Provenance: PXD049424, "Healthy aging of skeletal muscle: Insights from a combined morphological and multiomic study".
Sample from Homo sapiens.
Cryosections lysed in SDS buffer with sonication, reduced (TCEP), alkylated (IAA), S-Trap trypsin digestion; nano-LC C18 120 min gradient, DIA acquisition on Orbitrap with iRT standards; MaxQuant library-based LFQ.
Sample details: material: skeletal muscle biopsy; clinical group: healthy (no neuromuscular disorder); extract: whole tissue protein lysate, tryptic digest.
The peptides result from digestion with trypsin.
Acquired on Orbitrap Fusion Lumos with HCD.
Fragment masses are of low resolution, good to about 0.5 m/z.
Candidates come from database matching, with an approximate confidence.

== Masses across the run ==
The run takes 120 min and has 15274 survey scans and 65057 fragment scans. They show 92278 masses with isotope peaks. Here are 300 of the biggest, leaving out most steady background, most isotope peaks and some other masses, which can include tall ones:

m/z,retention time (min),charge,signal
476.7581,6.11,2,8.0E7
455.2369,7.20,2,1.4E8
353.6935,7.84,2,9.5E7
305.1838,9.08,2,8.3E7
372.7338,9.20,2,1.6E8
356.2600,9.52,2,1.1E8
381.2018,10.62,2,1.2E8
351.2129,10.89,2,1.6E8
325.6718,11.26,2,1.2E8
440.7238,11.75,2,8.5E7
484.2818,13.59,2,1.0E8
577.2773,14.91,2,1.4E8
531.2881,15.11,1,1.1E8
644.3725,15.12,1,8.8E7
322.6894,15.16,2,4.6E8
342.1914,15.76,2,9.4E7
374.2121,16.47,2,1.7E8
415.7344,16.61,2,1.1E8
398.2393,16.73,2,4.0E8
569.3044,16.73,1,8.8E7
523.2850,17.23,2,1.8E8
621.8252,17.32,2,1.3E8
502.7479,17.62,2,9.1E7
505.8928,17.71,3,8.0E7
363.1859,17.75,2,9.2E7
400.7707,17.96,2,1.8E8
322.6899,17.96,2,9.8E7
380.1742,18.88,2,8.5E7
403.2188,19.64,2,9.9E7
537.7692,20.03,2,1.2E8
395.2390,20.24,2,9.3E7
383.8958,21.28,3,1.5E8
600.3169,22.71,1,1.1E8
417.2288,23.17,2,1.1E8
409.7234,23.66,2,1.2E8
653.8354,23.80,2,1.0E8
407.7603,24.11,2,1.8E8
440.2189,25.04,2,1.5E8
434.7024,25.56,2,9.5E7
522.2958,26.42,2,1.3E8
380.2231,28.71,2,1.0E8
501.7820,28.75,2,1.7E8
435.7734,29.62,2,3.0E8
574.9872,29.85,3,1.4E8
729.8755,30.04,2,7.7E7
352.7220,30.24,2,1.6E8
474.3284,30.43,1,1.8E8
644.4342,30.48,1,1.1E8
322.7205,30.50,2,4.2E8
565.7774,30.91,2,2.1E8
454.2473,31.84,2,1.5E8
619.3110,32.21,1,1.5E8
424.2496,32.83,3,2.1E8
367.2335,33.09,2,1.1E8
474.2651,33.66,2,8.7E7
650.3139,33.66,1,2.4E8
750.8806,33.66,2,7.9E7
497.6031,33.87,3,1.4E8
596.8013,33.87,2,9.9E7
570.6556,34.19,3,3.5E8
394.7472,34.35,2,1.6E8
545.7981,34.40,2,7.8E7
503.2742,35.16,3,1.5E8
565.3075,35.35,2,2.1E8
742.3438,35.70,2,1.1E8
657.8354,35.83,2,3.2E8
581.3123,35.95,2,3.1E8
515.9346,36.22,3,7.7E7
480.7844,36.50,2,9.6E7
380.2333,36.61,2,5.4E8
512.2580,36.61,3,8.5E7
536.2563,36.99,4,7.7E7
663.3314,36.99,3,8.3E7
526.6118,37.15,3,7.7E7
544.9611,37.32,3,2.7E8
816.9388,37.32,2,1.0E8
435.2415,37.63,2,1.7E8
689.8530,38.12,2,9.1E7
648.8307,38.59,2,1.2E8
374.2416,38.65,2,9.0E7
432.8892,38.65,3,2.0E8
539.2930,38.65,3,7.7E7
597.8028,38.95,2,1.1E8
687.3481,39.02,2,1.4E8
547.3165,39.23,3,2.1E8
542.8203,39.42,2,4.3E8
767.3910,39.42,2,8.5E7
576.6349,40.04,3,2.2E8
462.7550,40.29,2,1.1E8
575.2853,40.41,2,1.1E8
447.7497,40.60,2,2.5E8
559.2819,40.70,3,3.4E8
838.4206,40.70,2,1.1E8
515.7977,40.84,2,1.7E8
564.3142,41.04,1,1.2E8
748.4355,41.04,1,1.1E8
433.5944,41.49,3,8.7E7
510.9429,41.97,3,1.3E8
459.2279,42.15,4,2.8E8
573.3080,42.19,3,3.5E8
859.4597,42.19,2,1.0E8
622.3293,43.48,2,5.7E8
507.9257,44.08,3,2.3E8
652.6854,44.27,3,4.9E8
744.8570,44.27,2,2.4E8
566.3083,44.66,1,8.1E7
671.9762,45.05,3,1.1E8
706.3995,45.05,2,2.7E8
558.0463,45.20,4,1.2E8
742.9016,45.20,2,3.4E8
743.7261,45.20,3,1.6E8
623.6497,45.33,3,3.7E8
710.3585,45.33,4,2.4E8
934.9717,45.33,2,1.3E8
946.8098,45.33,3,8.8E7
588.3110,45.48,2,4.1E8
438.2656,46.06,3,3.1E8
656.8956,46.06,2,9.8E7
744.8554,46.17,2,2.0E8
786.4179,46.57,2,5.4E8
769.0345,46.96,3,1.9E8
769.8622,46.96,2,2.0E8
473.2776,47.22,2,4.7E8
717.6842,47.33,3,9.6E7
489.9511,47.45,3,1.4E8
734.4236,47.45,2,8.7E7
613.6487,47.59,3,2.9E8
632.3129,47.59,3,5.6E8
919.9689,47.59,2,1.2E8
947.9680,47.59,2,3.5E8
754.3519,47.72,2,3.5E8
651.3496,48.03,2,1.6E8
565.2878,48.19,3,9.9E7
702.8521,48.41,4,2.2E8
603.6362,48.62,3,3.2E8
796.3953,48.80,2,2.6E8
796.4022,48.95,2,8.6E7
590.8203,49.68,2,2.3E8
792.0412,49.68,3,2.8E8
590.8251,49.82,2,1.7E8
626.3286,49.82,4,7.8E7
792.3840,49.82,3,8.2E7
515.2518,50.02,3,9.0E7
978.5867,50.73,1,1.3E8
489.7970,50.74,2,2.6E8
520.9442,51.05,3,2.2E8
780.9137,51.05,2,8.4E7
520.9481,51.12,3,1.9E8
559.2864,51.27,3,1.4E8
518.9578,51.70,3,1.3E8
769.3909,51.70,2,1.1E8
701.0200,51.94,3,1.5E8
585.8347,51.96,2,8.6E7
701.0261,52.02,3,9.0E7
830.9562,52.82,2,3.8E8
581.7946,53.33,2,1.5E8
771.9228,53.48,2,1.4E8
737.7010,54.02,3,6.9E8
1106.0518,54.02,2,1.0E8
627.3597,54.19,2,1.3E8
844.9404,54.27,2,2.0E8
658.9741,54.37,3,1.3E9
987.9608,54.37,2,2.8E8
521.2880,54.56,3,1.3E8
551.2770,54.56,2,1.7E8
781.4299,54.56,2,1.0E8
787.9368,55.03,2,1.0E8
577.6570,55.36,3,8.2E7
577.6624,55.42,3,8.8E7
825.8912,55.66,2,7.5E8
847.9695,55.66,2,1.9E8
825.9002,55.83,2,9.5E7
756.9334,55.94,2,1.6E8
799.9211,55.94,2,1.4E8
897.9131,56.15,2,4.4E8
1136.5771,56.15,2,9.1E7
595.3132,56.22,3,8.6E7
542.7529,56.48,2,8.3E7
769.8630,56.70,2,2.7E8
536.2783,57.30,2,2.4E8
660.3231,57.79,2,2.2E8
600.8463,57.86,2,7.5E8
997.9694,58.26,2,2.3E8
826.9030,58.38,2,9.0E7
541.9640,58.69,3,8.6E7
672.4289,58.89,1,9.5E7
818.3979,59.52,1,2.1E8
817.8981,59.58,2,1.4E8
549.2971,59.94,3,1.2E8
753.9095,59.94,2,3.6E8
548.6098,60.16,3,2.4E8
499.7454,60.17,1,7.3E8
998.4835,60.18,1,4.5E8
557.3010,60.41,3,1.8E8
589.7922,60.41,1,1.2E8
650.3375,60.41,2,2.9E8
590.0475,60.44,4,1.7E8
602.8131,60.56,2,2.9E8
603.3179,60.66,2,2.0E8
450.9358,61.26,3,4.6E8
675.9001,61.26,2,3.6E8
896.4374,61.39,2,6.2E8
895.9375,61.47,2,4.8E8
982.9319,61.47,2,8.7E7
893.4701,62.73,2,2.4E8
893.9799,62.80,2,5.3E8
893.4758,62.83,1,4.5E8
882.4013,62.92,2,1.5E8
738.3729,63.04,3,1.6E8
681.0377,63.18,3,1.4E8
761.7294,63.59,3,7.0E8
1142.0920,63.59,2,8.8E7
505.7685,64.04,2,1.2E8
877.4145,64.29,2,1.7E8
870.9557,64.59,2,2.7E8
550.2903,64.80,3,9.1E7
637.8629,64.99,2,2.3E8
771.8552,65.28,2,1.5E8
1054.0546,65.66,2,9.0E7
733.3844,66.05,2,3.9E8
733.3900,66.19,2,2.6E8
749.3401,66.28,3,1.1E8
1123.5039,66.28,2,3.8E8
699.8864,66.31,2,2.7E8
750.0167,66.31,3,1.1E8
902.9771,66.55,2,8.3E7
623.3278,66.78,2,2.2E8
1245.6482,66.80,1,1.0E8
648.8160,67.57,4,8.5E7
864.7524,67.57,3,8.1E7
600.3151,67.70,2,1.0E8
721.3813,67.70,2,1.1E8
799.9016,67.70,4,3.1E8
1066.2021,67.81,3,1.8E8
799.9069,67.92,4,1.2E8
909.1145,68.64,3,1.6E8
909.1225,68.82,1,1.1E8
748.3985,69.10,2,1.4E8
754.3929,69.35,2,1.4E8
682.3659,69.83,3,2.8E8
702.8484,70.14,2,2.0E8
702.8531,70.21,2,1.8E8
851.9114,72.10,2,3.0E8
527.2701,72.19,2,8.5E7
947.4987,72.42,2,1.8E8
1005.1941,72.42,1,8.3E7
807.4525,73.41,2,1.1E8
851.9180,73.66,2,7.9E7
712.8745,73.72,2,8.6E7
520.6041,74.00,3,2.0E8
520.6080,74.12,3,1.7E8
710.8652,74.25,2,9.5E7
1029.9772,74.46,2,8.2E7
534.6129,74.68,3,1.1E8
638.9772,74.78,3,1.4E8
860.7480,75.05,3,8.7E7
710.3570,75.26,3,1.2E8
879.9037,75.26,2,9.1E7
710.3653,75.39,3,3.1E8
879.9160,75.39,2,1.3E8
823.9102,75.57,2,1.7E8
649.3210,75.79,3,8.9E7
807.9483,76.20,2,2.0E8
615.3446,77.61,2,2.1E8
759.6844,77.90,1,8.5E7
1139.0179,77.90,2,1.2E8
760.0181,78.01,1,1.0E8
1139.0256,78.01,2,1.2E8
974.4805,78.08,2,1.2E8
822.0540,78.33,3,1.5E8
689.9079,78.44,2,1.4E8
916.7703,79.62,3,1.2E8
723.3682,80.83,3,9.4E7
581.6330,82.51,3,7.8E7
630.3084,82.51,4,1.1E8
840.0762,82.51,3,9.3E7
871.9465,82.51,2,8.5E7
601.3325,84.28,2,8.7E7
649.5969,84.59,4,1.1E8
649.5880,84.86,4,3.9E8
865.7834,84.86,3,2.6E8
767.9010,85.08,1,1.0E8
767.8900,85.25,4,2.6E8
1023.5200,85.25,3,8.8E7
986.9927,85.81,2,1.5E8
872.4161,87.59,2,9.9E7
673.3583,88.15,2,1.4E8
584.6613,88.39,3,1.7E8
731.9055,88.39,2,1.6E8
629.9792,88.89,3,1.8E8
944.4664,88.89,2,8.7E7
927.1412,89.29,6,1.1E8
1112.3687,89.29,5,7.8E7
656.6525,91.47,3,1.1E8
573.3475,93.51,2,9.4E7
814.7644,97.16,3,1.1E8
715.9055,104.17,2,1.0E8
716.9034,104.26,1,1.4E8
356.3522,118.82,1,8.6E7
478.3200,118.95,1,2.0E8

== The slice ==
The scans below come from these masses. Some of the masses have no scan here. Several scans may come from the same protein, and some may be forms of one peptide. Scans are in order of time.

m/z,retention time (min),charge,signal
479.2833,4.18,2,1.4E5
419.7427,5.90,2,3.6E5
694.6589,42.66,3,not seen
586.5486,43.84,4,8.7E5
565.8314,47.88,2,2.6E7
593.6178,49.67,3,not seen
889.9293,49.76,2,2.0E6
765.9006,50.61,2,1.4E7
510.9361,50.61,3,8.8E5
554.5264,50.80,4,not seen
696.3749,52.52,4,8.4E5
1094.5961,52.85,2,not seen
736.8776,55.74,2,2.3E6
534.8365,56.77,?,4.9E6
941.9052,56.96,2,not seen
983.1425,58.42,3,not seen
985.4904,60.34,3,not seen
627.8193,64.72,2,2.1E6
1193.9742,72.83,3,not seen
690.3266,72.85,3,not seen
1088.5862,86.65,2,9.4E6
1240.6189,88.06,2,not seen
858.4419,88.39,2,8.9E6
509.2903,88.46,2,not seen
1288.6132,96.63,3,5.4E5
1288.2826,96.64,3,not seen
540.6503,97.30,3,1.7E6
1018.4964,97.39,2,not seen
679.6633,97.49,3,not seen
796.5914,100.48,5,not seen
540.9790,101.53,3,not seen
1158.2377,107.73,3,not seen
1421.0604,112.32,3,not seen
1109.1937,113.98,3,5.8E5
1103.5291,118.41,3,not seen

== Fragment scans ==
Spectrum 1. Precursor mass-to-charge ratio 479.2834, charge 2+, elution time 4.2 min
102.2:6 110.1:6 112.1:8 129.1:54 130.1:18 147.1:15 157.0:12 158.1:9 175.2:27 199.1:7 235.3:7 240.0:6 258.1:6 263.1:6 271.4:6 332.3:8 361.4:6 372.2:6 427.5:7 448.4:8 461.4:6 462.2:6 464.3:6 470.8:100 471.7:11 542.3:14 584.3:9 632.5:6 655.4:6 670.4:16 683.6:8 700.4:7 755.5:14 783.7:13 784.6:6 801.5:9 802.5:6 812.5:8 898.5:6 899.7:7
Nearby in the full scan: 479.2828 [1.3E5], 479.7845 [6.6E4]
Proposed peptides:
1) RTNVAQIR (prob. 99%)
Protein: AMP deaminase 1 (AMPD1, P23109)
Annotation: 129.1 = a1, 175.2 = y1, 240.0 = b2-H2O, 258.1 = b2, 372.2 = b3, 542.3 = b5, 670.4 = b6, 700.4 = y6, 755.5 = a7, 801.5 = y7

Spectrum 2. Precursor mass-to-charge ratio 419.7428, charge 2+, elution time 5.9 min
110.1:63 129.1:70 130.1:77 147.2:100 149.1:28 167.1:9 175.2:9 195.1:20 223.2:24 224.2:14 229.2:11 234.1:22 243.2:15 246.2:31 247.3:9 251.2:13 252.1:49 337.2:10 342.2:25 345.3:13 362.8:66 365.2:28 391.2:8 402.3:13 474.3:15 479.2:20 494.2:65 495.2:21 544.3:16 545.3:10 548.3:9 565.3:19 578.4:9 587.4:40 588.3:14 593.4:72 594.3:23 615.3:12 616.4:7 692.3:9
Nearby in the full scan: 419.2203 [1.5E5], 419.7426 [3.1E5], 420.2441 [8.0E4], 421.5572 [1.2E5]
Proposed peptides:
1) GGHLEVVK (prob. 99%)
Protein: Ankyrin repeat domain-containing protein 2 (ANKRD2, Q9GZV1)
Annotation: 110.1 = immonium H, 129.1 = y1-H2O, 130.1 = y1-NH3, 147.2 = y1, 229.2 = y2-NH3, 234.1 = b3-H2O, 246.2 = y2, 252.1 = b3, 337.2 = a4, 345.3 = y3, 362.8 = y6++, 365.2 = b4, 391.2 = y7++, 474.3 = y4, 494.2 = b5, 495.2 = b5 isotope, 565.3 = a6, 587.4 = y5, 588.3 = y5 isotope, 593.4 = b6, 594.3 = b6 isotope, 692.3 = b7

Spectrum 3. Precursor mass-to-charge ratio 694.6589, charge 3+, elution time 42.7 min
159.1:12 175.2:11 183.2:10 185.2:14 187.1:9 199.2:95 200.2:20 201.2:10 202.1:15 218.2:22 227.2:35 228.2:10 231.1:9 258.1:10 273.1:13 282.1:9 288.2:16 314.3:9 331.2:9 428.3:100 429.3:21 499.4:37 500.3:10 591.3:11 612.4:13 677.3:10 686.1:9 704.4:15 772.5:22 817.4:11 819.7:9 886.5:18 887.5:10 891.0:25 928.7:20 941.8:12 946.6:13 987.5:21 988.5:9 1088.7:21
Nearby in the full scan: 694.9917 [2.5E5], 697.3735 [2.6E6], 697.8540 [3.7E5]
Proposed peptides:
1) IISNASC[Glutathione]TTNC[Carbamidomethyl]LAPLAK (prob. 85%)
Protein: Glyceraldehyde-3-phosphate dehydrogenase (GAPDH, P04406)
Annotation: 199.2 = a2, 218.2 = y2, 227.2 = b2, 314.3 = b3, 331.2 = y3, 428.3 = b4 or y4, 499.4 = y5 or b5, 612.4 = y6, 772.5 = y7, 886.5 = y8, 887.5 = y8 isotope, 928.7 = y15++, 987.5 = y9, 988.5 = y9 isotope, 1088.7 = y10

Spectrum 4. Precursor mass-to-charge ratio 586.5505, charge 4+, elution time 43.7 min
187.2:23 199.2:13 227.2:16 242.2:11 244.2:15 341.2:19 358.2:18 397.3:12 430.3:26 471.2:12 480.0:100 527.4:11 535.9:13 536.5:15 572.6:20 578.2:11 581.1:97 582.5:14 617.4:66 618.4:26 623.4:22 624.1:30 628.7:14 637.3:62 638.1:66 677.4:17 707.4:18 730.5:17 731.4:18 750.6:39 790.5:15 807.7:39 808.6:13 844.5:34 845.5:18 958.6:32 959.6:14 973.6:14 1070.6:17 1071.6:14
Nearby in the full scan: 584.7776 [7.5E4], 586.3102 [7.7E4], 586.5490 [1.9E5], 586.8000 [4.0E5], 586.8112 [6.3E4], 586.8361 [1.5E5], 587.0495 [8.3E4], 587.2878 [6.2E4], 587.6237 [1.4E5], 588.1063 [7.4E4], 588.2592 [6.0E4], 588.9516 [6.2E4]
Proposed peptides:
1) KGEDPFRTDNLPENLGYHLK (prob. 99%)
Protein: AMP deaminase 1 (AMPD1, P23109)
Annotation: 199.2 = y3++, 242.2 = y2-H2O, 397.3 = y3, 430.3 = b4, 527.4 = b5, 535.9 = y9++, 581.1 = b10++, 617.4 = y5, 618.4 = y5 isotope, 637.3 = b11++, 730.5 = y6, 750.6 = b13++, 807.7 = b14++, 844.5 = y7, 845.5 = y7 isotope, 973.6 = y8, 1070.6 = y9, 1071.6 = y9 isotope

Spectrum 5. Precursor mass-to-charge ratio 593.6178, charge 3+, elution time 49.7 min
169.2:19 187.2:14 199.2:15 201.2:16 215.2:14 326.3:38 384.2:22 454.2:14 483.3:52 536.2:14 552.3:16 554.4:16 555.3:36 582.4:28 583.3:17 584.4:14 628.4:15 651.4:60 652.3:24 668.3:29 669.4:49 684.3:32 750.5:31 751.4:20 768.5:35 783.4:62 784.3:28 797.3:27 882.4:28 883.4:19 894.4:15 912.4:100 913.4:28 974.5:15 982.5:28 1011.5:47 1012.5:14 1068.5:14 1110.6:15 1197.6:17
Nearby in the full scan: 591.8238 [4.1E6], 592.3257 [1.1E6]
Proposed peptides:
1) VPTANVSVVDLTC[Glutathione]R (prob. 85%)
Protein: Glyceraldehyde-3-phosphate dehydrogenase (GAPDH, P04406)
Annotation: 169.2 = a2, 326.3 = b7-H2O++, 483.3 = b5, 554.4 = a6, 582.4 = b6, 651.4 = b7-H2O, 652.3 = b7-H2O isotope, 669.4 = b7, 684.3 = y3, 768.5 = b8, 797.3 = y4, 894.4 = y5-H2O, 912.4 = y5, 913.4 = y5 isotope, 982.5 = b10, 1011.5 = y6, 1012.5 = y6 isotope, 1110.6 = y7, 1197.6 = y8

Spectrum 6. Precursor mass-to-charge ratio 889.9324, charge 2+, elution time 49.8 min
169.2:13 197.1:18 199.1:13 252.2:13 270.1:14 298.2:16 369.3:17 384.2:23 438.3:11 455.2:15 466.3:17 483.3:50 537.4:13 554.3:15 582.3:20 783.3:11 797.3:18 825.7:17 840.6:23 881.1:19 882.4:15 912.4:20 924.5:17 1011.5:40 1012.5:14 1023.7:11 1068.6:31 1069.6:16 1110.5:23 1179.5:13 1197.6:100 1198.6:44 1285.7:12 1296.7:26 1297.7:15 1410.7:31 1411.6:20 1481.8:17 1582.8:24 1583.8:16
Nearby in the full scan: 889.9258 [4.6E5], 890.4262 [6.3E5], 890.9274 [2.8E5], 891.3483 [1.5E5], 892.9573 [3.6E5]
The same neutral mass as scan 5, in a different charge state and at about the same time. Shared peaks include scan 5's b5, b6, y4, y5, y6, y7 and y8.
Proposed peptides:
1) VPTANVSVVDLTC[Glutathione]R (prob. 85%)
Protein: Glyceraldehyde-3-phosphate dehydrogenase (GAPDH, P04406)
Annotation: 169.2 = a2, 197.1 = b2, 270.1 = a3, 298.2 = b3, 369.3 = b4, 455.2 = a5, 466.3 = b5-NH3, 483.3 = b5, 554.3 = a6, 582.3 = b6, 797.3 = y4, 840.6 = y13++, 881.1 = precursor-H2O++, 912.4 = y5, 1011.5 = y6, 1012.5 = y6 isotope, 1110.5 = y7, 1179.5 = y8-H2O, 1197.6 = y8, 1198.6 = y8 isotope, 1296.7 = y9, 1297.7 = y9 isotope, 1410.7 = y10, 1411.6 = y10 isotope, 1481.8 = y11, 1582.8 = y12, 1583.8 = y12 isotope

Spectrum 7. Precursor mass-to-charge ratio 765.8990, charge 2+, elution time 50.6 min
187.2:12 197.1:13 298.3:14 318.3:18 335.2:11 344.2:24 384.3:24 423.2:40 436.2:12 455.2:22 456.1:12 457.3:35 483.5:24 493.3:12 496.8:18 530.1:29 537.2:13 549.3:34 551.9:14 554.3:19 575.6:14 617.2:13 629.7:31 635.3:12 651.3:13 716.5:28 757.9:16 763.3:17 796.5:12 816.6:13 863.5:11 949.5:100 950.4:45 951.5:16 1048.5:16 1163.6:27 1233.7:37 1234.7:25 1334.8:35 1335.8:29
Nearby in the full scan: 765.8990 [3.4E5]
Against scan 5, the neutral mass is about 248.05 Da lighter. Recurring here: that scan's b5. Shifted by that mass: scan 5's y3 to 436.2, y4 to 549.3, y6 to 763.3, y8 to 949.5.
Proposed peptides:
1) VPTANVSVVDLTC[Carbamidomethyl]R (prob. 99%)
Protein: Glyceraldehyde-3-phosphate dehydrogenase (GAPDH, P04406)
Annotation: 197.1 = b2, 298.3 = b3, 318.3 = y2-NH3, 335.2 = y2, 436.2 = y3, 455.2 = a5, 483.5 = b5, 549.3 = y4, 554.3 = a6, 617.2 = y11++, 651.3 = b7-H2O, 716.5 = y13++, 763.3 = y6, 949.5 = y8, 950.4 = y8 isotope, 1048.5 = y9, 1233.7 = y11, 1234.7 = y11 isotope, 1334.8 = y12, 1335.8 = y12 isotope

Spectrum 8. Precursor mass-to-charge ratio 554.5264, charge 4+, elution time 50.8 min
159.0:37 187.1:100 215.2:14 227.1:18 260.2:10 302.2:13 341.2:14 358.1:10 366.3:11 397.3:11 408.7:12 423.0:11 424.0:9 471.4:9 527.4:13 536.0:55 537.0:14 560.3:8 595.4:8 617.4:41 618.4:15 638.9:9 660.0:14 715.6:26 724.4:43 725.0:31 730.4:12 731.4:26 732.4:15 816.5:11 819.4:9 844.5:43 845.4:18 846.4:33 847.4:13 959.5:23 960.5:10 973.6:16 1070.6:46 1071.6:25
Compared with scan 4, this peptide measures about 128.10 Da lighter. Recurring here: scan 4's y3, y5, y6, y7, y8, y9 and y9++. Shifted by that mass: that scan's b4 to 302.2 (b3 here).
Proposed peptides:
1) GEDPFRTDNLPENLGYHLK (prob. 99%)
Protein: AMP deaminase 1 (AMPD1, P23109)
Annotation: 159.0 = a2, 187.1 = b2, 260.2 = y2, 302.2 = b3, 397.3 = y3, 423.0 = y7++, 536.0 = y9++, 560.3 = y4, 617.4 = y5, 618.4 = y5 isotope, 638.9 = y16+++, 730.4 = y6, 819.4 = b15-H2O++, 844.5 = y7, 845.4 = y7 isotope, 973.6 = y8, 1070.6 = y9, 1071.6 = y9 isotope

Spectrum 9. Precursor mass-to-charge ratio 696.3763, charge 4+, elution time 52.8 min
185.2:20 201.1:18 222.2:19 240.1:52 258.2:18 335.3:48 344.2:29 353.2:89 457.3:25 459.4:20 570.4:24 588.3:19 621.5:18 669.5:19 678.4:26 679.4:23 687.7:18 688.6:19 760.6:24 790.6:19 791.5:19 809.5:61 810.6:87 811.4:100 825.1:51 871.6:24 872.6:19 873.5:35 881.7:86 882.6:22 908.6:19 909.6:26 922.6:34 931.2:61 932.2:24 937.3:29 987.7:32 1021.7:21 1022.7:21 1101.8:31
Proposed peptides:
1) [Gln->pyro-Glu]-QKLPMDLLVLEDEKHHGAQSAALQK (prob. 90%)
Protein: Ankyrin repeat domain-containing protein 2 (ANKRD2, Q9GZV1)
Annotation: 222.2 = b2-H2O, 240.1 = b2, 258.2 = y2-NH3, 335.3 = b3-H2O, 353.2 = b3, 459.4 = y4, 588.3 = y16+++, 678.4 = b6-H2O, 760.6 = y14++, 809.5 = b7, 825.1 = y15++, 873.5 = y9, 881.7 = y16++, 922.6 = b8, 931.2 = y17++, 987.7 = y18++, 1021.7 = b9, 1101.8 = y20++

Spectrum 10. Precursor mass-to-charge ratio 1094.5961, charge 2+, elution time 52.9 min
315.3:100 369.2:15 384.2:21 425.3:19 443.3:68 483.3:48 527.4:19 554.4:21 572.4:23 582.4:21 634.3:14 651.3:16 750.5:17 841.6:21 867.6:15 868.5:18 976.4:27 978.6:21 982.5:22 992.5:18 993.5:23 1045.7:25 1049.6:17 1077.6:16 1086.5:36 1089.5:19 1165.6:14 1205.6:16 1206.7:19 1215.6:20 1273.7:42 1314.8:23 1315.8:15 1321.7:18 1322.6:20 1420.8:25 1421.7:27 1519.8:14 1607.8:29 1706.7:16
Against scan 7, this peptide measures about 657.39 Da heavier. Recurring here: that scan's b5. Shifted by that mass: scan 7's y2 to 992.5 (y8 here), y4 to 1206.7 (y10 here), y6 to 1420.8 (y12 here).
Proposed peptides:
1) VPTANVSVVDLTC[Trioxidation]RLEKPAK (prob. 75%)
Protein: Glyceraldehyde-3-phosphate dehydrogenase (GAPDH, P04406), if the peptide is right
Annotation: 315.3 = y3, 369.2 = b4, 425.3 = y4-H2O, 443.3 = y4, 483.3 = b5, 554.4 = a6 or y5-H2O, 572.4 = y5, 582.4 = b6, 651.3 = b7-H2O, 750.5 = b8-H2O, 841.6 = y7, 867.6 = b9, 982.5 = b10, 992.5 = y8, 1077.6 = b11-H2O, 1086.5 = precursor-NH3++, 1206.7 = y10, 1321.7 = y11, 1420.8 = y12, 1421.7 = y12 isotope, 1519.8 = y13

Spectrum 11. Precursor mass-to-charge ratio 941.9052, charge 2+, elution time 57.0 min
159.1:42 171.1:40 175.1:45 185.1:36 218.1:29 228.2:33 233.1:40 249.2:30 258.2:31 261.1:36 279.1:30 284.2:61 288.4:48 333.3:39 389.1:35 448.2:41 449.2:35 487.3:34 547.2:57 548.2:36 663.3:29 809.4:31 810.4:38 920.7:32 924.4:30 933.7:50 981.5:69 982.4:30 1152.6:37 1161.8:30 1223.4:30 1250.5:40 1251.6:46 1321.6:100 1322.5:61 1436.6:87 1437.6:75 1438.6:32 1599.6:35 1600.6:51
Proposed peptides:
1) LGIYDAD[Dehydrated]GDGDFDVDDAK (prob. 40%)
2) LGIYDADGD[Dehydrated]GDFDVDDAK (prob. 40%)
The doubt is over which residue is modified.
Protein: Isoform 3 of Aspartyl/asparaginyl beta-hydroxylase (ASPH, Q12797-3) (or a close relative)
Annotation, assuming the first: 171.1 = b2, 218.1 = y2, 284.2 = b3, 333.3 = y3, 448.2 = y4, 547.2 = y5, 809.4 = y7, 924.4 = y8, 981.5 = y9, 982.4 = y9 isotope, 1250.5 = y12, 1321.6 = y13, 1322.5 = y13 isotope, 1436.6 = y14, 1437.6 = y14 isotope, 1599.6 = y15

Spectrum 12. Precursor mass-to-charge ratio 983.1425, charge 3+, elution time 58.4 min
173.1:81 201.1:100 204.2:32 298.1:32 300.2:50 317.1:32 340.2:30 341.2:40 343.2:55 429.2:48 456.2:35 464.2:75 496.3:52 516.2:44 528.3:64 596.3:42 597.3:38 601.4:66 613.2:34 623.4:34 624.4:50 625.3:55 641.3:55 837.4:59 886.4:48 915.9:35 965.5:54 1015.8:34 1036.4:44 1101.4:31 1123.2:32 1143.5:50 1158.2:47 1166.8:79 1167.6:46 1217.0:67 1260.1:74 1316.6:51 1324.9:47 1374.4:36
Proposed peptides:
1) SLVESVSSSPNKESNEEEQVWHFLGK at M+1 (prob. 35%)
2) SLVESVSSSPNKESNEEEQ[Deamidated]VWHFLGK (prob. 20%)
3) SLVESVSSSPNKESN[Deamidated]EEEQVWHFLGK (prob. 20%)
4) SLVESVSSSPN[Deamidated]KESNEEEQVWHFLGK (prob. 15%)
Protein: Inorganic pyrophosphatase 2, mitochondrial (PPA2, Q9H2U2)
Annotation, assuming the first: 173.1 = a2, 201.1 = b2, 204.2 = y2, 300.2 = b3, 317.1 = y3, 429.2 = b4, 464.2 = y4, 516.2 = b5, 601.4 = y5, 886.4 = y7, 1036.4 = y17++, 1123.2 = y19++, 1143.5 = y9, 1166.8 = y20++

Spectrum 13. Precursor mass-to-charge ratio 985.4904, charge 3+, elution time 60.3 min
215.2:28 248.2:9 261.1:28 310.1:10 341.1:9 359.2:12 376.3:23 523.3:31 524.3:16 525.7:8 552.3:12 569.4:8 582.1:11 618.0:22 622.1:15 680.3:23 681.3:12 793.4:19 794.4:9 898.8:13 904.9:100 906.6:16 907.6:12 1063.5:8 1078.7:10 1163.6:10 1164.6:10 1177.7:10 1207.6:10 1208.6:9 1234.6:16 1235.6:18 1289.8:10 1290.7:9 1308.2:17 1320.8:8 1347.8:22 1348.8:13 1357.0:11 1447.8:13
Proposed peptides:
1) EN[Deamidated]EGFTVTAEGKGQGTLSVVTMYHAKAK (prob. 35%)
2) ENEGFTVTAEGKGQ[Deamidated]GTLSVVTMYHAKAK (prob. 15%)
3) ENEGFTVTAEGKGQGTLSVVTMYHAKAK at M+1 (prob. 5%)
The extra dalton could be deamidation or an isotope peak.
Protein: Complement C3 (C3, P01024), if the peptide is right
Annotation, assuming the first: 359.2 = y6++, 618.0 = y11++, 793.4 = y23+++, 904.9 = b18++, 1234.6 = y11, 1347.8 = y12, 1348.8 = y12 isotope

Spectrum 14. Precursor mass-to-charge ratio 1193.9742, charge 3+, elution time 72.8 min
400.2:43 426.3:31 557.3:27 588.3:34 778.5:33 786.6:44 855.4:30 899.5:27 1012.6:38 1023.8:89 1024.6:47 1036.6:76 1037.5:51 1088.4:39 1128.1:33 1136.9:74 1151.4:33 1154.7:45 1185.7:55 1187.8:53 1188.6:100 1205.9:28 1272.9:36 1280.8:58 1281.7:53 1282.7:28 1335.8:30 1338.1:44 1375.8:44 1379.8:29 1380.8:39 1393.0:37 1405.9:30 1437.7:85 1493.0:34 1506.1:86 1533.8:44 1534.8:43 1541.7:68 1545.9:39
Proposed peptides:
1) GSLAAVAHAQSLVEAQ[Deamidated]PNVDKLVEDHLAVQSLIR (prob. 50%)
2) GSLAAVAHAQSLVEAQPN[Deamidated]VDKLVEDHLAVQSLIR (prob. 25%)
3) GSLAAVAHAQ[Deamidated]SLVEAQPNVDKLVEDHLAVQSLIR (prob. 5%)
The doubt is over which residue is modified.
Protein: 2-oxoglutarate dehydrogenase complex component E1 (OGDH, Q02218), if the peptide is right
Annotation, assuming the first: 400.2 = b5, 778.5 = b9, 786.6 = y7, 899.5 = y8, 1023.8 = y18++, 1036.6 = y9, 1037.5 = y9 isotope, 1088.4 = y19++, 1272.9 = b25++, 1280.8 = y11, 1281.7 = y11 isotope, 1338.1 = y24++, 1379.8 = y12, 1405.9 = b15, 1437.7 = y26++, 1493.0 = y13, 1506.1 = y27++, 1541.7 = y28++

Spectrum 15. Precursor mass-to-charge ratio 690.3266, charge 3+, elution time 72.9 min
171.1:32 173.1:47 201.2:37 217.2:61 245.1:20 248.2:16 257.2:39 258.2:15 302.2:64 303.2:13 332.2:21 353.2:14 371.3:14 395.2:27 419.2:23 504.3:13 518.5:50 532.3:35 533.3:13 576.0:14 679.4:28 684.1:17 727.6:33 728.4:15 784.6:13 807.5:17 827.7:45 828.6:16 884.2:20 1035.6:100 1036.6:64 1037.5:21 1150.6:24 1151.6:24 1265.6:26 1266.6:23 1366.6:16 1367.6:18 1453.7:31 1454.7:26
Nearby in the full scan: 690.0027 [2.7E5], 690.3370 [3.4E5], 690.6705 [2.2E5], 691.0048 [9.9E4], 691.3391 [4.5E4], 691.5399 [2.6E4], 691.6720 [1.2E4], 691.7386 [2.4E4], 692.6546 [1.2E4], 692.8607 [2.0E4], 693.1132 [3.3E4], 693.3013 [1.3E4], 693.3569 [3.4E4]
Proposed peptides:
1) GLMISLSTDDPMQ[Deamidated]FHFTK (prob. 40%)
2) GLMISLSTDDPMQFHFTK at M+1 (prob. 10%)
The extra dalton could be deamidation or an isotope peak.
Protein: AMP deaminase 1 (AMPD1, P23109), if the peptide is right
Annotation, assuming the first: 171.1 = b2, 248.2 = y2, 302.2 = b3, 395.2 = y3, 532.3 = y4, 533.3 = y4 isotope, 679.4 = y5, 727.6 = y12++, 784.6 = y13++, 827.7 = y14++, 1036.6 = y8, 1037.5 = y8 isotope, 1151.6 = y9, 1367.6 = y11

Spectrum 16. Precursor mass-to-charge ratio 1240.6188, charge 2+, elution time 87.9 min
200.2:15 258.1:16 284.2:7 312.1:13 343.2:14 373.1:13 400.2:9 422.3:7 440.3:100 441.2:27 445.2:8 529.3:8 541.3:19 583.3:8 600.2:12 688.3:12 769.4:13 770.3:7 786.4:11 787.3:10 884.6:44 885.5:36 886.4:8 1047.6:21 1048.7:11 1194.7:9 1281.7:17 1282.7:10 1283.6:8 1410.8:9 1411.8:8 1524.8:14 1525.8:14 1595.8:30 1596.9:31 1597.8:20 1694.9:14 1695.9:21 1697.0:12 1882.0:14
Proposed peptides:
1) NIDGEAWVANESFYPVFTPPVK (prob. 90%)
Protein: AMP deaminase 1 (AMPD1, P23109)
Annotation: 200.2 = a2, 343.2 = b3 or y3, 400.2 = b4, 422.3 = y4-H2O, 440.3 = y4, 441.2 = y4 isotope, 529.3 = b5, 541.3 = y5, 583.3 = b6-NH3, 600.2 = b6, 688.3 = y6, 769.4 = b7-NH3, 770.3 = b7-NH3 isotope, 786.4 = b7, 884.6 = y8, 1047.6 = y9, 1048.7 = y9 isotope, 1194.7 = y10, 1281.7 = y11, 1282.7 = y11 isotope, 1410.8 = y12, 1411.8 = y12 isotope, 1524.8 = y13, 1525.8 = y13 isotope, 1595.8 = y14, 1596.9 = y14 isotope, 1694.9 = y15

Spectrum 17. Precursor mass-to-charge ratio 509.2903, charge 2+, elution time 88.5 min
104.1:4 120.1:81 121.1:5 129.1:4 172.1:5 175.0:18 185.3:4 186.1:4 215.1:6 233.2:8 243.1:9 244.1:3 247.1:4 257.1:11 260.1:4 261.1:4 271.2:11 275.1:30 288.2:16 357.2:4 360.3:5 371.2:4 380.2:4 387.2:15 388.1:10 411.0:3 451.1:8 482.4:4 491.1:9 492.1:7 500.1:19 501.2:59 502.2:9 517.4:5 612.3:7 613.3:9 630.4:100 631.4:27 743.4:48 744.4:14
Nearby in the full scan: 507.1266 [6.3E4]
Proposed peptides:
1) NC[Carbamidomethyl]LELKIK (prob. 98%)
Protein: Ankyrin repeat domain-containing protein 12 (ANKRD12, Q6UB98)
Annotation: 129.1 = y1-H2O, 243.1 = y2-NH3, 247.1 = a2, 257.1 = b2-H2O, 260.1 = y2, 275.1 = b2, 360.3 = a3, 501.2 = y4, 502.2 = y4 isotope, 517.4 = b4, 613.3 = b5-NH3 or y5-NH3, 630.4 = y5, 631.4 = y5 isotope, 743.4 = y6, 744.4 = y6 isotope

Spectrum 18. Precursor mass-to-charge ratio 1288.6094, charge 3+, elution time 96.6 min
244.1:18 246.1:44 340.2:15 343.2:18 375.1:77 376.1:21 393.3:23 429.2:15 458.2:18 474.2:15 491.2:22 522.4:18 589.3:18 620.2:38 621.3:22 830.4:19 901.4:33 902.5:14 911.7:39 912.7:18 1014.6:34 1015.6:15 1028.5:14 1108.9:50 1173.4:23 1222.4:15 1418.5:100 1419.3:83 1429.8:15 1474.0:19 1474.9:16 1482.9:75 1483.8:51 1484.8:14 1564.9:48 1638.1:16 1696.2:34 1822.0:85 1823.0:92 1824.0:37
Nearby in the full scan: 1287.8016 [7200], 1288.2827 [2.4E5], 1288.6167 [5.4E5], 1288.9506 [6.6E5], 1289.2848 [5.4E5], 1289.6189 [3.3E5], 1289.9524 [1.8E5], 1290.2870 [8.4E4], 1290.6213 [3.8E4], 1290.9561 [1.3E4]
Proposed peptides:
1) MNEVDFYEPFMDEPIAIPN[Deamidated]KPYTEEELVEFVK (prob. 50%)
2) MNEVDFYEPFMDEPIAIPNKPYTEEELVEFVK at M+1 (prob. 20%)
The extra dalton could be deamidation or an isotope peak.
Protein: Calsequestrin-2 (CASQ2, O14958), if the peptide is right
Annotation, assuming the first: 246.1 = b2 or y2, 375.1 = b3, 376.1 = b3 isotope, 393.3 = y3, 474.2 = b4, 522.4 = y4, 589.3 = b5, 1028.5 = b8, 1108.9 = y19++, 1173.4 = y20++, 1418.5 = y24++, 1482.9 = y12, 1483.8 = y12 isotope, 1564.9 = y26++, 1638.1 = y27++, 1696.2 = y28++, 1823.0 = y15, 1824.0 = y15 isotope

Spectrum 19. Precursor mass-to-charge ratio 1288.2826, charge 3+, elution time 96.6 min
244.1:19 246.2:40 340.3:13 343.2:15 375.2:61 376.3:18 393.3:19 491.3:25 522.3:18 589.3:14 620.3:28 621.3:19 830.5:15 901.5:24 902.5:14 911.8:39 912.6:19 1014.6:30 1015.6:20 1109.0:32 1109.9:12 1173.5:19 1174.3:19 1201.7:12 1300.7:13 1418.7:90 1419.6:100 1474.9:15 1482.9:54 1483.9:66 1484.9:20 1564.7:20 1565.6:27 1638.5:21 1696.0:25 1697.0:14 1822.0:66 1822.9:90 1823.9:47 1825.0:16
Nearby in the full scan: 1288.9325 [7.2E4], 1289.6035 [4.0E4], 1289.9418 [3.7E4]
Proposed peptides:
1) MNEVDFYEPFMDEPIAIPNKPYTEEELVEFVK (prob. 90%)
Protein: Calsequestrin-2 (CASQ2, O14958)
Annotation: 246.2 = y2 or b2, 375.2 = b3, 393.3 = y3, 522.3 = y4, 589.3 = b5, 911.8 = y15++, 1109.0 = y19++, 1173.5 = y20++, 1418.7 = y24++, 1482.9 = y12 or y25++, 1565.6 = b26++, 1822.0 = y15, 1822.9 = y15 isotope

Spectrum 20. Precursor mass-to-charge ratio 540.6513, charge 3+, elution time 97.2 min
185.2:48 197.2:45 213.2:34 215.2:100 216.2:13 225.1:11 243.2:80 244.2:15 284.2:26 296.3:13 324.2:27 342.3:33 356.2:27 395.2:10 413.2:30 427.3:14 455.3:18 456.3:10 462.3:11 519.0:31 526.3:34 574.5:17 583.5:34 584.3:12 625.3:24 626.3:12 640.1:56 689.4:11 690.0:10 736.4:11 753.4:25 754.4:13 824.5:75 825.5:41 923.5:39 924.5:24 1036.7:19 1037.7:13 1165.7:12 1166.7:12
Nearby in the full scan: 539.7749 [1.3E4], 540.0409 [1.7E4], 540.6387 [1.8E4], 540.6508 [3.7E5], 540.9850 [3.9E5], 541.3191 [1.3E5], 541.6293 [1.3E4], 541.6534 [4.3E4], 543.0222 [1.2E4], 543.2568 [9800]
Proposed peptides:
1) EIVLELVAQVLEHK (prob. 99%)
Protein: Calsequestrin-2 (CASQ2, O14958)
Annotation: 215.2 = a2, 225.1 = b2-H2O, 243.2 = b2, 284.2 = y2, 324.2 = b3-H2O, 342.3 = b3, 395.2 = y3-H2O, 413.2 = y3, 427.3 = a4 or y11+++, 455.3 = b4, 462.3 = y8++, 519.0 = y9++, 526.3 = y4, 574.5 = y10-H2O++, 583.5 = y10++, 584.3 = b5, 625.3 = y5, 626.3 = y5 isotope, 640.1 = y11++, 689.4 = y12++, 736.4 = y6-NH3, 753.4 = y6, 754.4 = y6 isotope, 824.5 = y7, 825.5 = y7 isotope, 923.5 = y8, 924.5 = y8 isotope, 1036.7 = y9, 1037.7 = y9 isotope, 1165.7 = y10

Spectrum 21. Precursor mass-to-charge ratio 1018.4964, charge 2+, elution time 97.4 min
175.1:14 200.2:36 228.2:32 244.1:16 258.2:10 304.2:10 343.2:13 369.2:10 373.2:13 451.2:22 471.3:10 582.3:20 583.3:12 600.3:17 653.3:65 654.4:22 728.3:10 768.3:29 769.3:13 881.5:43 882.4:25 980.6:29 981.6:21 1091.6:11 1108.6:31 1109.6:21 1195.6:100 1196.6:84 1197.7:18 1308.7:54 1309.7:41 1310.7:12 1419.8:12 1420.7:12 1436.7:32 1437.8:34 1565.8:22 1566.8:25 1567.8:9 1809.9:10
Proposed peptides:
1) NLDQEQLSQVLDAMFER (prob. 99%)
Protein: cAMP-dependent protein kinase type II-alpha regulatory subunit (PRKAR2A, P13861)
Annotation: 175.1 = y1, 200.2 = a2, 228.2 = b2, 304.2 = y2, 343.2 = b3, 451.2 = y3, 471.3 = b4, 582.3 = y4 or b5-H2O, 600.3 = b5, 653.3 = y5, 654.4 = y5 isotope, 728.3 = b6, 768.3 = y6, 769.3 = y6 isotope, 881.5 = y7, 882.4 = y7 isotope, 980.6 = y8, 981.6 = y8 isotope, 1091.6 = y9-NH3, 1108.6 = y9, 1109.6 = y9 isotope, 1195.6 = y10, 1196.6 = y10 isotope, 1308.7 = y11, 1309.7 = y11 isotope, 1419.8 = y12-NH3, 1420.7 = y12-NH3 isotope, 1436.7 = y12, 1437.8 = b13-NH3, 1565.8 = y13, 1566.8 = y13 isotope

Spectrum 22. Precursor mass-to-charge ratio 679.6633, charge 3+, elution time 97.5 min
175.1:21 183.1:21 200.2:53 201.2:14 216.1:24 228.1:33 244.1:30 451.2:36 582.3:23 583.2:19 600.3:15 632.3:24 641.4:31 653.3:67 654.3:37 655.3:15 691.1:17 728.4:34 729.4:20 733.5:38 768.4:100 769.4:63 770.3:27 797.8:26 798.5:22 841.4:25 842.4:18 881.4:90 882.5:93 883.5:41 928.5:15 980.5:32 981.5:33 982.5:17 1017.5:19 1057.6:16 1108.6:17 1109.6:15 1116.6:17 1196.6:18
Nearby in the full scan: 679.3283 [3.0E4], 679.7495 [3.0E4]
Proposed peptides:
1) NLDQEQLSQVLDAMFER at M+1 (prob. 80%)
2) NLDQEQLSQ[Deamidated]VLDAMFER (prob. 10%)
The extra dalton could be deamidation or an isotope peak.
Protein: cAMP-dependent protein kinase type II-alpha regulatory subunit (PRKAR2A, P13861)
Annotation, assuming the first: 175.1 = y1, 200.2 = a2, 228.1 = b2, 451.2 = y3, 582.3 = y4, 600.3 = b5, 653.3 = y5, 654.3 = y5 isotope, 768.4 = y6, 769.4 = y6 isotope, 841.4 = b7, 881.4 = y7, 928.5 = b8, 980.5 = y8, 1108.6 = y9

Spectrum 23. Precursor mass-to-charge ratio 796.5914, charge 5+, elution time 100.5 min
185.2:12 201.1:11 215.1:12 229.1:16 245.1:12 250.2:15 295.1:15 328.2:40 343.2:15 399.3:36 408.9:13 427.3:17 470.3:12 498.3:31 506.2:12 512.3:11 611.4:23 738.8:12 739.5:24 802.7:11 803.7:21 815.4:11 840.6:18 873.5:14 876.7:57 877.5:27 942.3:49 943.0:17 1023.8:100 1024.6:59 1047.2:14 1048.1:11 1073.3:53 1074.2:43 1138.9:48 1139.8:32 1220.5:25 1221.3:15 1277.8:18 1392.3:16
Proposed peptides:
1) VDIVAINDPFIDLNYMVYMFQ[Deamidated]YDSTHGKFHGTVK (prob. 50%)
2) VDIVAINDPFIDLNYMVYMFQYDSTHGKFHGTVK at M+1 (prob. 30%)
Protein: Glyceraldehyde-3-phosphate dehydrogenase (GAPDH, P04406), if the peptide is right
Annotation, assuming the first: 215.1 = b2, 229.1 = y2-NH3, 328.2 = b3, 399.3 = a4, 408.9 = y7++, 427.3 = b4, 470.3 = a5, 498.3 = b5, 611.4 = b6, 803.7 = y14++, 840.6 = b8, 873.5 = y8, 1023.8 = y17++, 1047.2 = y26+++, 1073.3 = y18++, 1138.9 = y19++, 1220.5 = y20++, 1277.8 = y21++

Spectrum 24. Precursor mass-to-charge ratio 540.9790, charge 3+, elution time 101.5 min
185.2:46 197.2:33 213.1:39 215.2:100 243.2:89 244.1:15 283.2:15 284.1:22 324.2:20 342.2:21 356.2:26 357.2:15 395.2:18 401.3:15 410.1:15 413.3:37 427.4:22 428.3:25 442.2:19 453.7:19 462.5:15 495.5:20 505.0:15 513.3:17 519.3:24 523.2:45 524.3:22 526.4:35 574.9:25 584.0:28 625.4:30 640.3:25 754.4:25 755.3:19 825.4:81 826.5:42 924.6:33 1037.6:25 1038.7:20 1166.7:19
Relative to scan 20, this peptide measures about 0.98 Da heavier. The peaks in common include scan 20's b2, b3, y2, y4, y5, y9++, y10++ and y11++.
Proposed peptides:
1) EIVLELVAQ[Deamidated]VLEHK (prob. 98%)
Protein: Calsequestrin-2 (CASQ2, O14958)
Annotation: 215.2 = a2, 243.2 = b2, 284.1 = y2, 324.2 = b3-H2O, 342.2 = b3, 395.2 = y3-H2O, 413.3 = y3 or y7++, 427.4 = y11+++ or a4, 519.3 = y9++, 526.4 = y4, 574.9 = y10-H2O++, 584.0 = y10++, 625.4 = y5, 640.3 = y11++, 754.4 = y6, 825.4 = y7, 826.5 = y7 isotope, 924.6 = y8, 1037.6 = y9, 1038.7 = y9 isotope, 1166.7 = y10

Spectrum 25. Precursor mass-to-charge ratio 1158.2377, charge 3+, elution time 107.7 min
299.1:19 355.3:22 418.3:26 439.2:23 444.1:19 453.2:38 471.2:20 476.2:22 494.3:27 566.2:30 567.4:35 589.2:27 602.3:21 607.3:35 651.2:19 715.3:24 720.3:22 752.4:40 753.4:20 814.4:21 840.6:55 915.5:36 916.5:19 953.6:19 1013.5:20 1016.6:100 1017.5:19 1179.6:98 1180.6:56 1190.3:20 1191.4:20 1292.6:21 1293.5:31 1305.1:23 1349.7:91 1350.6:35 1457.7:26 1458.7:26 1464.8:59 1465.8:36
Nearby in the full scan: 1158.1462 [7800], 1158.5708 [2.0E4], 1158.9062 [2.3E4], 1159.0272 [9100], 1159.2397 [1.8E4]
Proposed peptides:
1) IATSAYIPLNNYLVFNDVDGLYTYTFEAER (prob. 90%)
Protein: NEDD8-activating enzyme E1 catalytic subunit (UBA3, Q8TBC4)
Annotation: 355.3 = b4-H2O, 607.3 = b6, 651.2 = y5, 720.3 = b7, 752.4 = y6, 753.4 = y6 isotope, 915.5 = y7, 916.5 = y7 isotope, 1016.6 = y8, 1017.5 = y8 isotope, 1179.6 = y9, 1180.6 = y9 isotope, 1292.6 = y10, 1349.7 = y11, 1350.6 = y11 isotope, 1464.8 = y12, 1465.8 = y12 isotope

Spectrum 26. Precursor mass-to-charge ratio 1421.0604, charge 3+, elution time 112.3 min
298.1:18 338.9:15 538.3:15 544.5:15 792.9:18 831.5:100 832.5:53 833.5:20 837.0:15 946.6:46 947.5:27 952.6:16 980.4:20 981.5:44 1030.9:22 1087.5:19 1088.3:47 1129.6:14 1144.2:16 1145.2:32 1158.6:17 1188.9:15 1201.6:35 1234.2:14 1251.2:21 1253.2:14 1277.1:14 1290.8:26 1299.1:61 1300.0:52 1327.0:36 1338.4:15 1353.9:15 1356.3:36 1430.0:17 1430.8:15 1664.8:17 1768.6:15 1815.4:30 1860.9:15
Proposed peptides:
1) LALYTACGGMNPQECLPVILDVGTENEELLKDPLYIGLR (prob. 90%)
Protein: NADP-dependent malic enzyme (ME1, P48163)
Annotation: 298.1 = b3, 538.3 = y9++, 544.5 = b5-H2O, 831.5 = y7, 832.5 = y7 isotope, 837.0 = y14++, 946.6 = y8, 947.5 = y8 isotope, 980.4 = y17++, 981.5 = b10, 1087.5 = y19++, 1144.2 = y20++, 1234.2 = y34+++, 1299.1 = y23++, 1353.9 = y37-H2O+++, 1430.0 = y12

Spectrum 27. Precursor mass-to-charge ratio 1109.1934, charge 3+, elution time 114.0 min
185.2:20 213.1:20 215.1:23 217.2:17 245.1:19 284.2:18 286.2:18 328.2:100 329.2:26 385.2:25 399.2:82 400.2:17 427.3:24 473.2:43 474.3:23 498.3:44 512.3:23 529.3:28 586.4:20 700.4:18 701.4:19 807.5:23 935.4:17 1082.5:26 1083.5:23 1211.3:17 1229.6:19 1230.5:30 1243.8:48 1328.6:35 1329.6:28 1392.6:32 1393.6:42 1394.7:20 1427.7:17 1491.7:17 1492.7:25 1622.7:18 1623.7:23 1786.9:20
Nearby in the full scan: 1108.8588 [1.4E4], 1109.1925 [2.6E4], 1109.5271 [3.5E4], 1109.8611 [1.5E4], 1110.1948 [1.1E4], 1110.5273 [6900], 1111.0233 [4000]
Proposed peptides:
1) VDIVAINDPFIDLNYMVYM[Oxidation]FQYDSTHGK at M+1 (prob. 60%)
2) VDIVAINDPFIDLN[Deamidated]YMVYM[Oxidation]FQYDSTHGK (prob. 10%)
3) VDIVAINDPFIDLNYMVYM[Oxidation]FQ[Deamidated]YDSTHGK (prob. 10%)
Protein: Glyceraldehyde-3-phosphate dehydrogenase (GAPDH, P04406), if the peptide is right
Annotation, assuming the first: 215.1 = b2, 328.2 = b3, 427.3 = b4, 498.3 = b5, 512.3 = y5-NH3, 529.3 = y5, 807.5 = y7, 935.4 = y8, 1082.5 = y9, 1229.6 = y10, 1392.6 = y11, 1491.7 = y12, 1492.7 = b25++, 1622.7 = y13

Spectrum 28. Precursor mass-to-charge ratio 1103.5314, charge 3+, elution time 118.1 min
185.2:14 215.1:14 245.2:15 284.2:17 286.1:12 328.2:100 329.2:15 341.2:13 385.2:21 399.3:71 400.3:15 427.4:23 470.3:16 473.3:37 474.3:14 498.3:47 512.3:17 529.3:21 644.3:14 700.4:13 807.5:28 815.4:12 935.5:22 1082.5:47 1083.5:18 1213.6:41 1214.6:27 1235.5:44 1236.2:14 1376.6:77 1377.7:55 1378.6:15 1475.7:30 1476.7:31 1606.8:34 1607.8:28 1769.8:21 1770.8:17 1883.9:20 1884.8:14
Proposed peptides:
1) VDIVAINDPFIDLNYMVYMFQYDSTHGK (prob. 99%)
Protein: Glyceraldehyde-3-phosphate dehydrogenase (GAPDH, P04406)
Annotation: 215.1 = b2, 328.2 = b3, 341.2 = y3, 399.3 = a4, 427.4 = b4, 470.3 = a5, 498.3 = b5, 512.3 = y5-NH3, 529.3 = y5, 644.3 = y6, 807.5 = y7, 935.5 = y8, 1082.5 = y9, 1083.5 = y9 isotope, 1213.6 = y10, 1214.6 = y10 isotope, 1235.5 = y20++, 1376.6 = y11, 1377.7 = y11 isotope, 1475.7 = y12, 1606.8 = y13, 1607.8 = y13 isotope, 1769.8 = y14, 1770.8 = y14 isotope, 1883.9 = y15, 1884.8 = y15 isotope

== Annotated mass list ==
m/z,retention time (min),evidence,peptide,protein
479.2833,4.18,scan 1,RTNVAQIR,AMPD1
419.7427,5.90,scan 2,GGHLEVVK,ANKRD2
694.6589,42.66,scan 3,IISNASC[Glutathione]TTNC[Carbamidomethyl]LAPLAK,GAPDH
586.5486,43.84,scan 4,KGEDPFRTDNLPENLGYHLK,AMPD1
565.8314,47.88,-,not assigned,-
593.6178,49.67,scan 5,VPTANVSVVDLTC[Glutathione]R,GAPDH
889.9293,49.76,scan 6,VPTANVSVVDLTC[Glutathione]R,GAPDH
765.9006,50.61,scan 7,VPTANVSVVDLTC[Carbamidomethyl]R,GAPDH
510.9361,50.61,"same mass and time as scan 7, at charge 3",VPTANVSVVDLTC[Carbamidomethyl]R,GAPDH
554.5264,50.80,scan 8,GEDPFRTDNLPENLGYHLK,AMPD1
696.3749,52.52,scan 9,[Gln->pyro-Glu]-QKLPMDLLVLEDEKHHGAQSAALQK,ANKRD2
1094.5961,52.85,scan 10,VPTANVSVVDLTC[Trioxidation]RLEKPAK (uncertain),"GAPDH, if the peptide is right"
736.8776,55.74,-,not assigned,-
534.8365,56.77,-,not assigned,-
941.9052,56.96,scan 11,LGIYDAD[Dehydrated]GDGDFDVDDAK (site uncertain),ASPH (or a close relative)
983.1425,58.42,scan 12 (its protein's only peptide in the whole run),SLVESVSSSPNKESNEEEQVWHFLGK at M+1 (modification uncertain),PPA2 (rests on one peptide)
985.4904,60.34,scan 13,EN[Deamidated]EGFTVTAEGKGQGTLSVVTMYHAKAK (only a guess),"C3, if the peptide is right"
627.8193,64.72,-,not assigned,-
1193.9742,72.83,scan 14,GSLAAVAHAQSLVEAQ[Deamidated]PNVDKLVEDHLAVQSLIR (only a guess),"OGDH, if the peptide is right"
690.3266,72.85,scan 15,GLMISLSTDDPMQ[Deamidated]FHFTK (only a guess),"AMPD1, if the peptide is right"
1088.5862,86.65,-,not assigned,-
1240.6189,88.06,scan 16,NIDGEAWVANESFYPVFTPPVK,AMPD1
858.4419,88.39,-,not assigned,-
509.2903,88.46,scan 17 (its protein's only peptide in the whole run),NC[Carbamidomethyl]LELKIK,ANKRD12 (rests on one peptide)
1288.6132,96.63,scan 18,MNEVDFYEPFMDEPIAIPN[Deamidated]KPYTEEELVEFVK (uncertain),"CASQ2, if the peptide is right"
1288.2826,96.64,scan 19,MNEVDFYEPFMDEPIAIPNKPYTEEELVEFVK,CASQ2
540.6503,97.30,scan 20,EIVLELVAQVLEHK,CASQ2
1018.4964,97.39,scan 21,NLDQEQLSQVLDAMFER,PRKAR2A
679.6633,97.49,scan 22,NLDQEQLSQVLDAMFER at M+1 (uncertain),PRKAR2A
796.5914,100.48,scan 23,VDIVAINDPFIDLNYMVYMFQ[Deamidated]YDSTHGKFHGTVK (only a guess),"GAPDH, if the peptide is right"
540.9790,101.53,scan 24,EIVLELVAQ[Deamidated]VLEHK,CASQ2
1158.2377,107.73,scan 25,IATSAYIPLNNYLVFNDVDGLYTYTFEAER,UBA3
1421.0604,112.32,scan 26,LALYTACGGMNPQECLPVILDVGTENEELLKDPLYIGLR,ME1
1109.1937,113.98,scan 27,VDIVAINDPFIDLNYMVYM[Oxidation]FQYDSTHGK at M+1 (uncertain),"GAPDH, if the peptide is right"
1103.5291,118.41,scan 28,VDIVAINDPFIDLNYMVYMFQYDSTHGK,GAPDH

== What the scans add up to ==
- Scans 1, 4, 8 and 16: 4 peptides of AMP deaminase 1 (AMPD1, P23109). These scans cover residues 168-209 and 717-724 of its 747 residues. Scan 15 may belong here too.
- Scans 2 and 9: 2 peptides of Ankyrin repeat domain-containing protein 2 (ANKRD2, Q9GZV1). These scans cover residues 64-88 and 224-231 of its 360 residues.
- Scans 3, 5, 6, 7 and 28: 3 peptides of Glyceraldehyde-3-phosphate dehydrogenase (GAPDH, P04406). These scans cover residues 28-55, 146-162 and 235-248 of its 335 residues. Scans 10, 23 and 27 may belong here too.
- Scans 19, 20 and 24: 2 peptides of Calsequestrin-2 (CASQ2, O14958). These scans cover residues 74-87 and 211-242 of its 399 residues. Scan 18 may belong here too.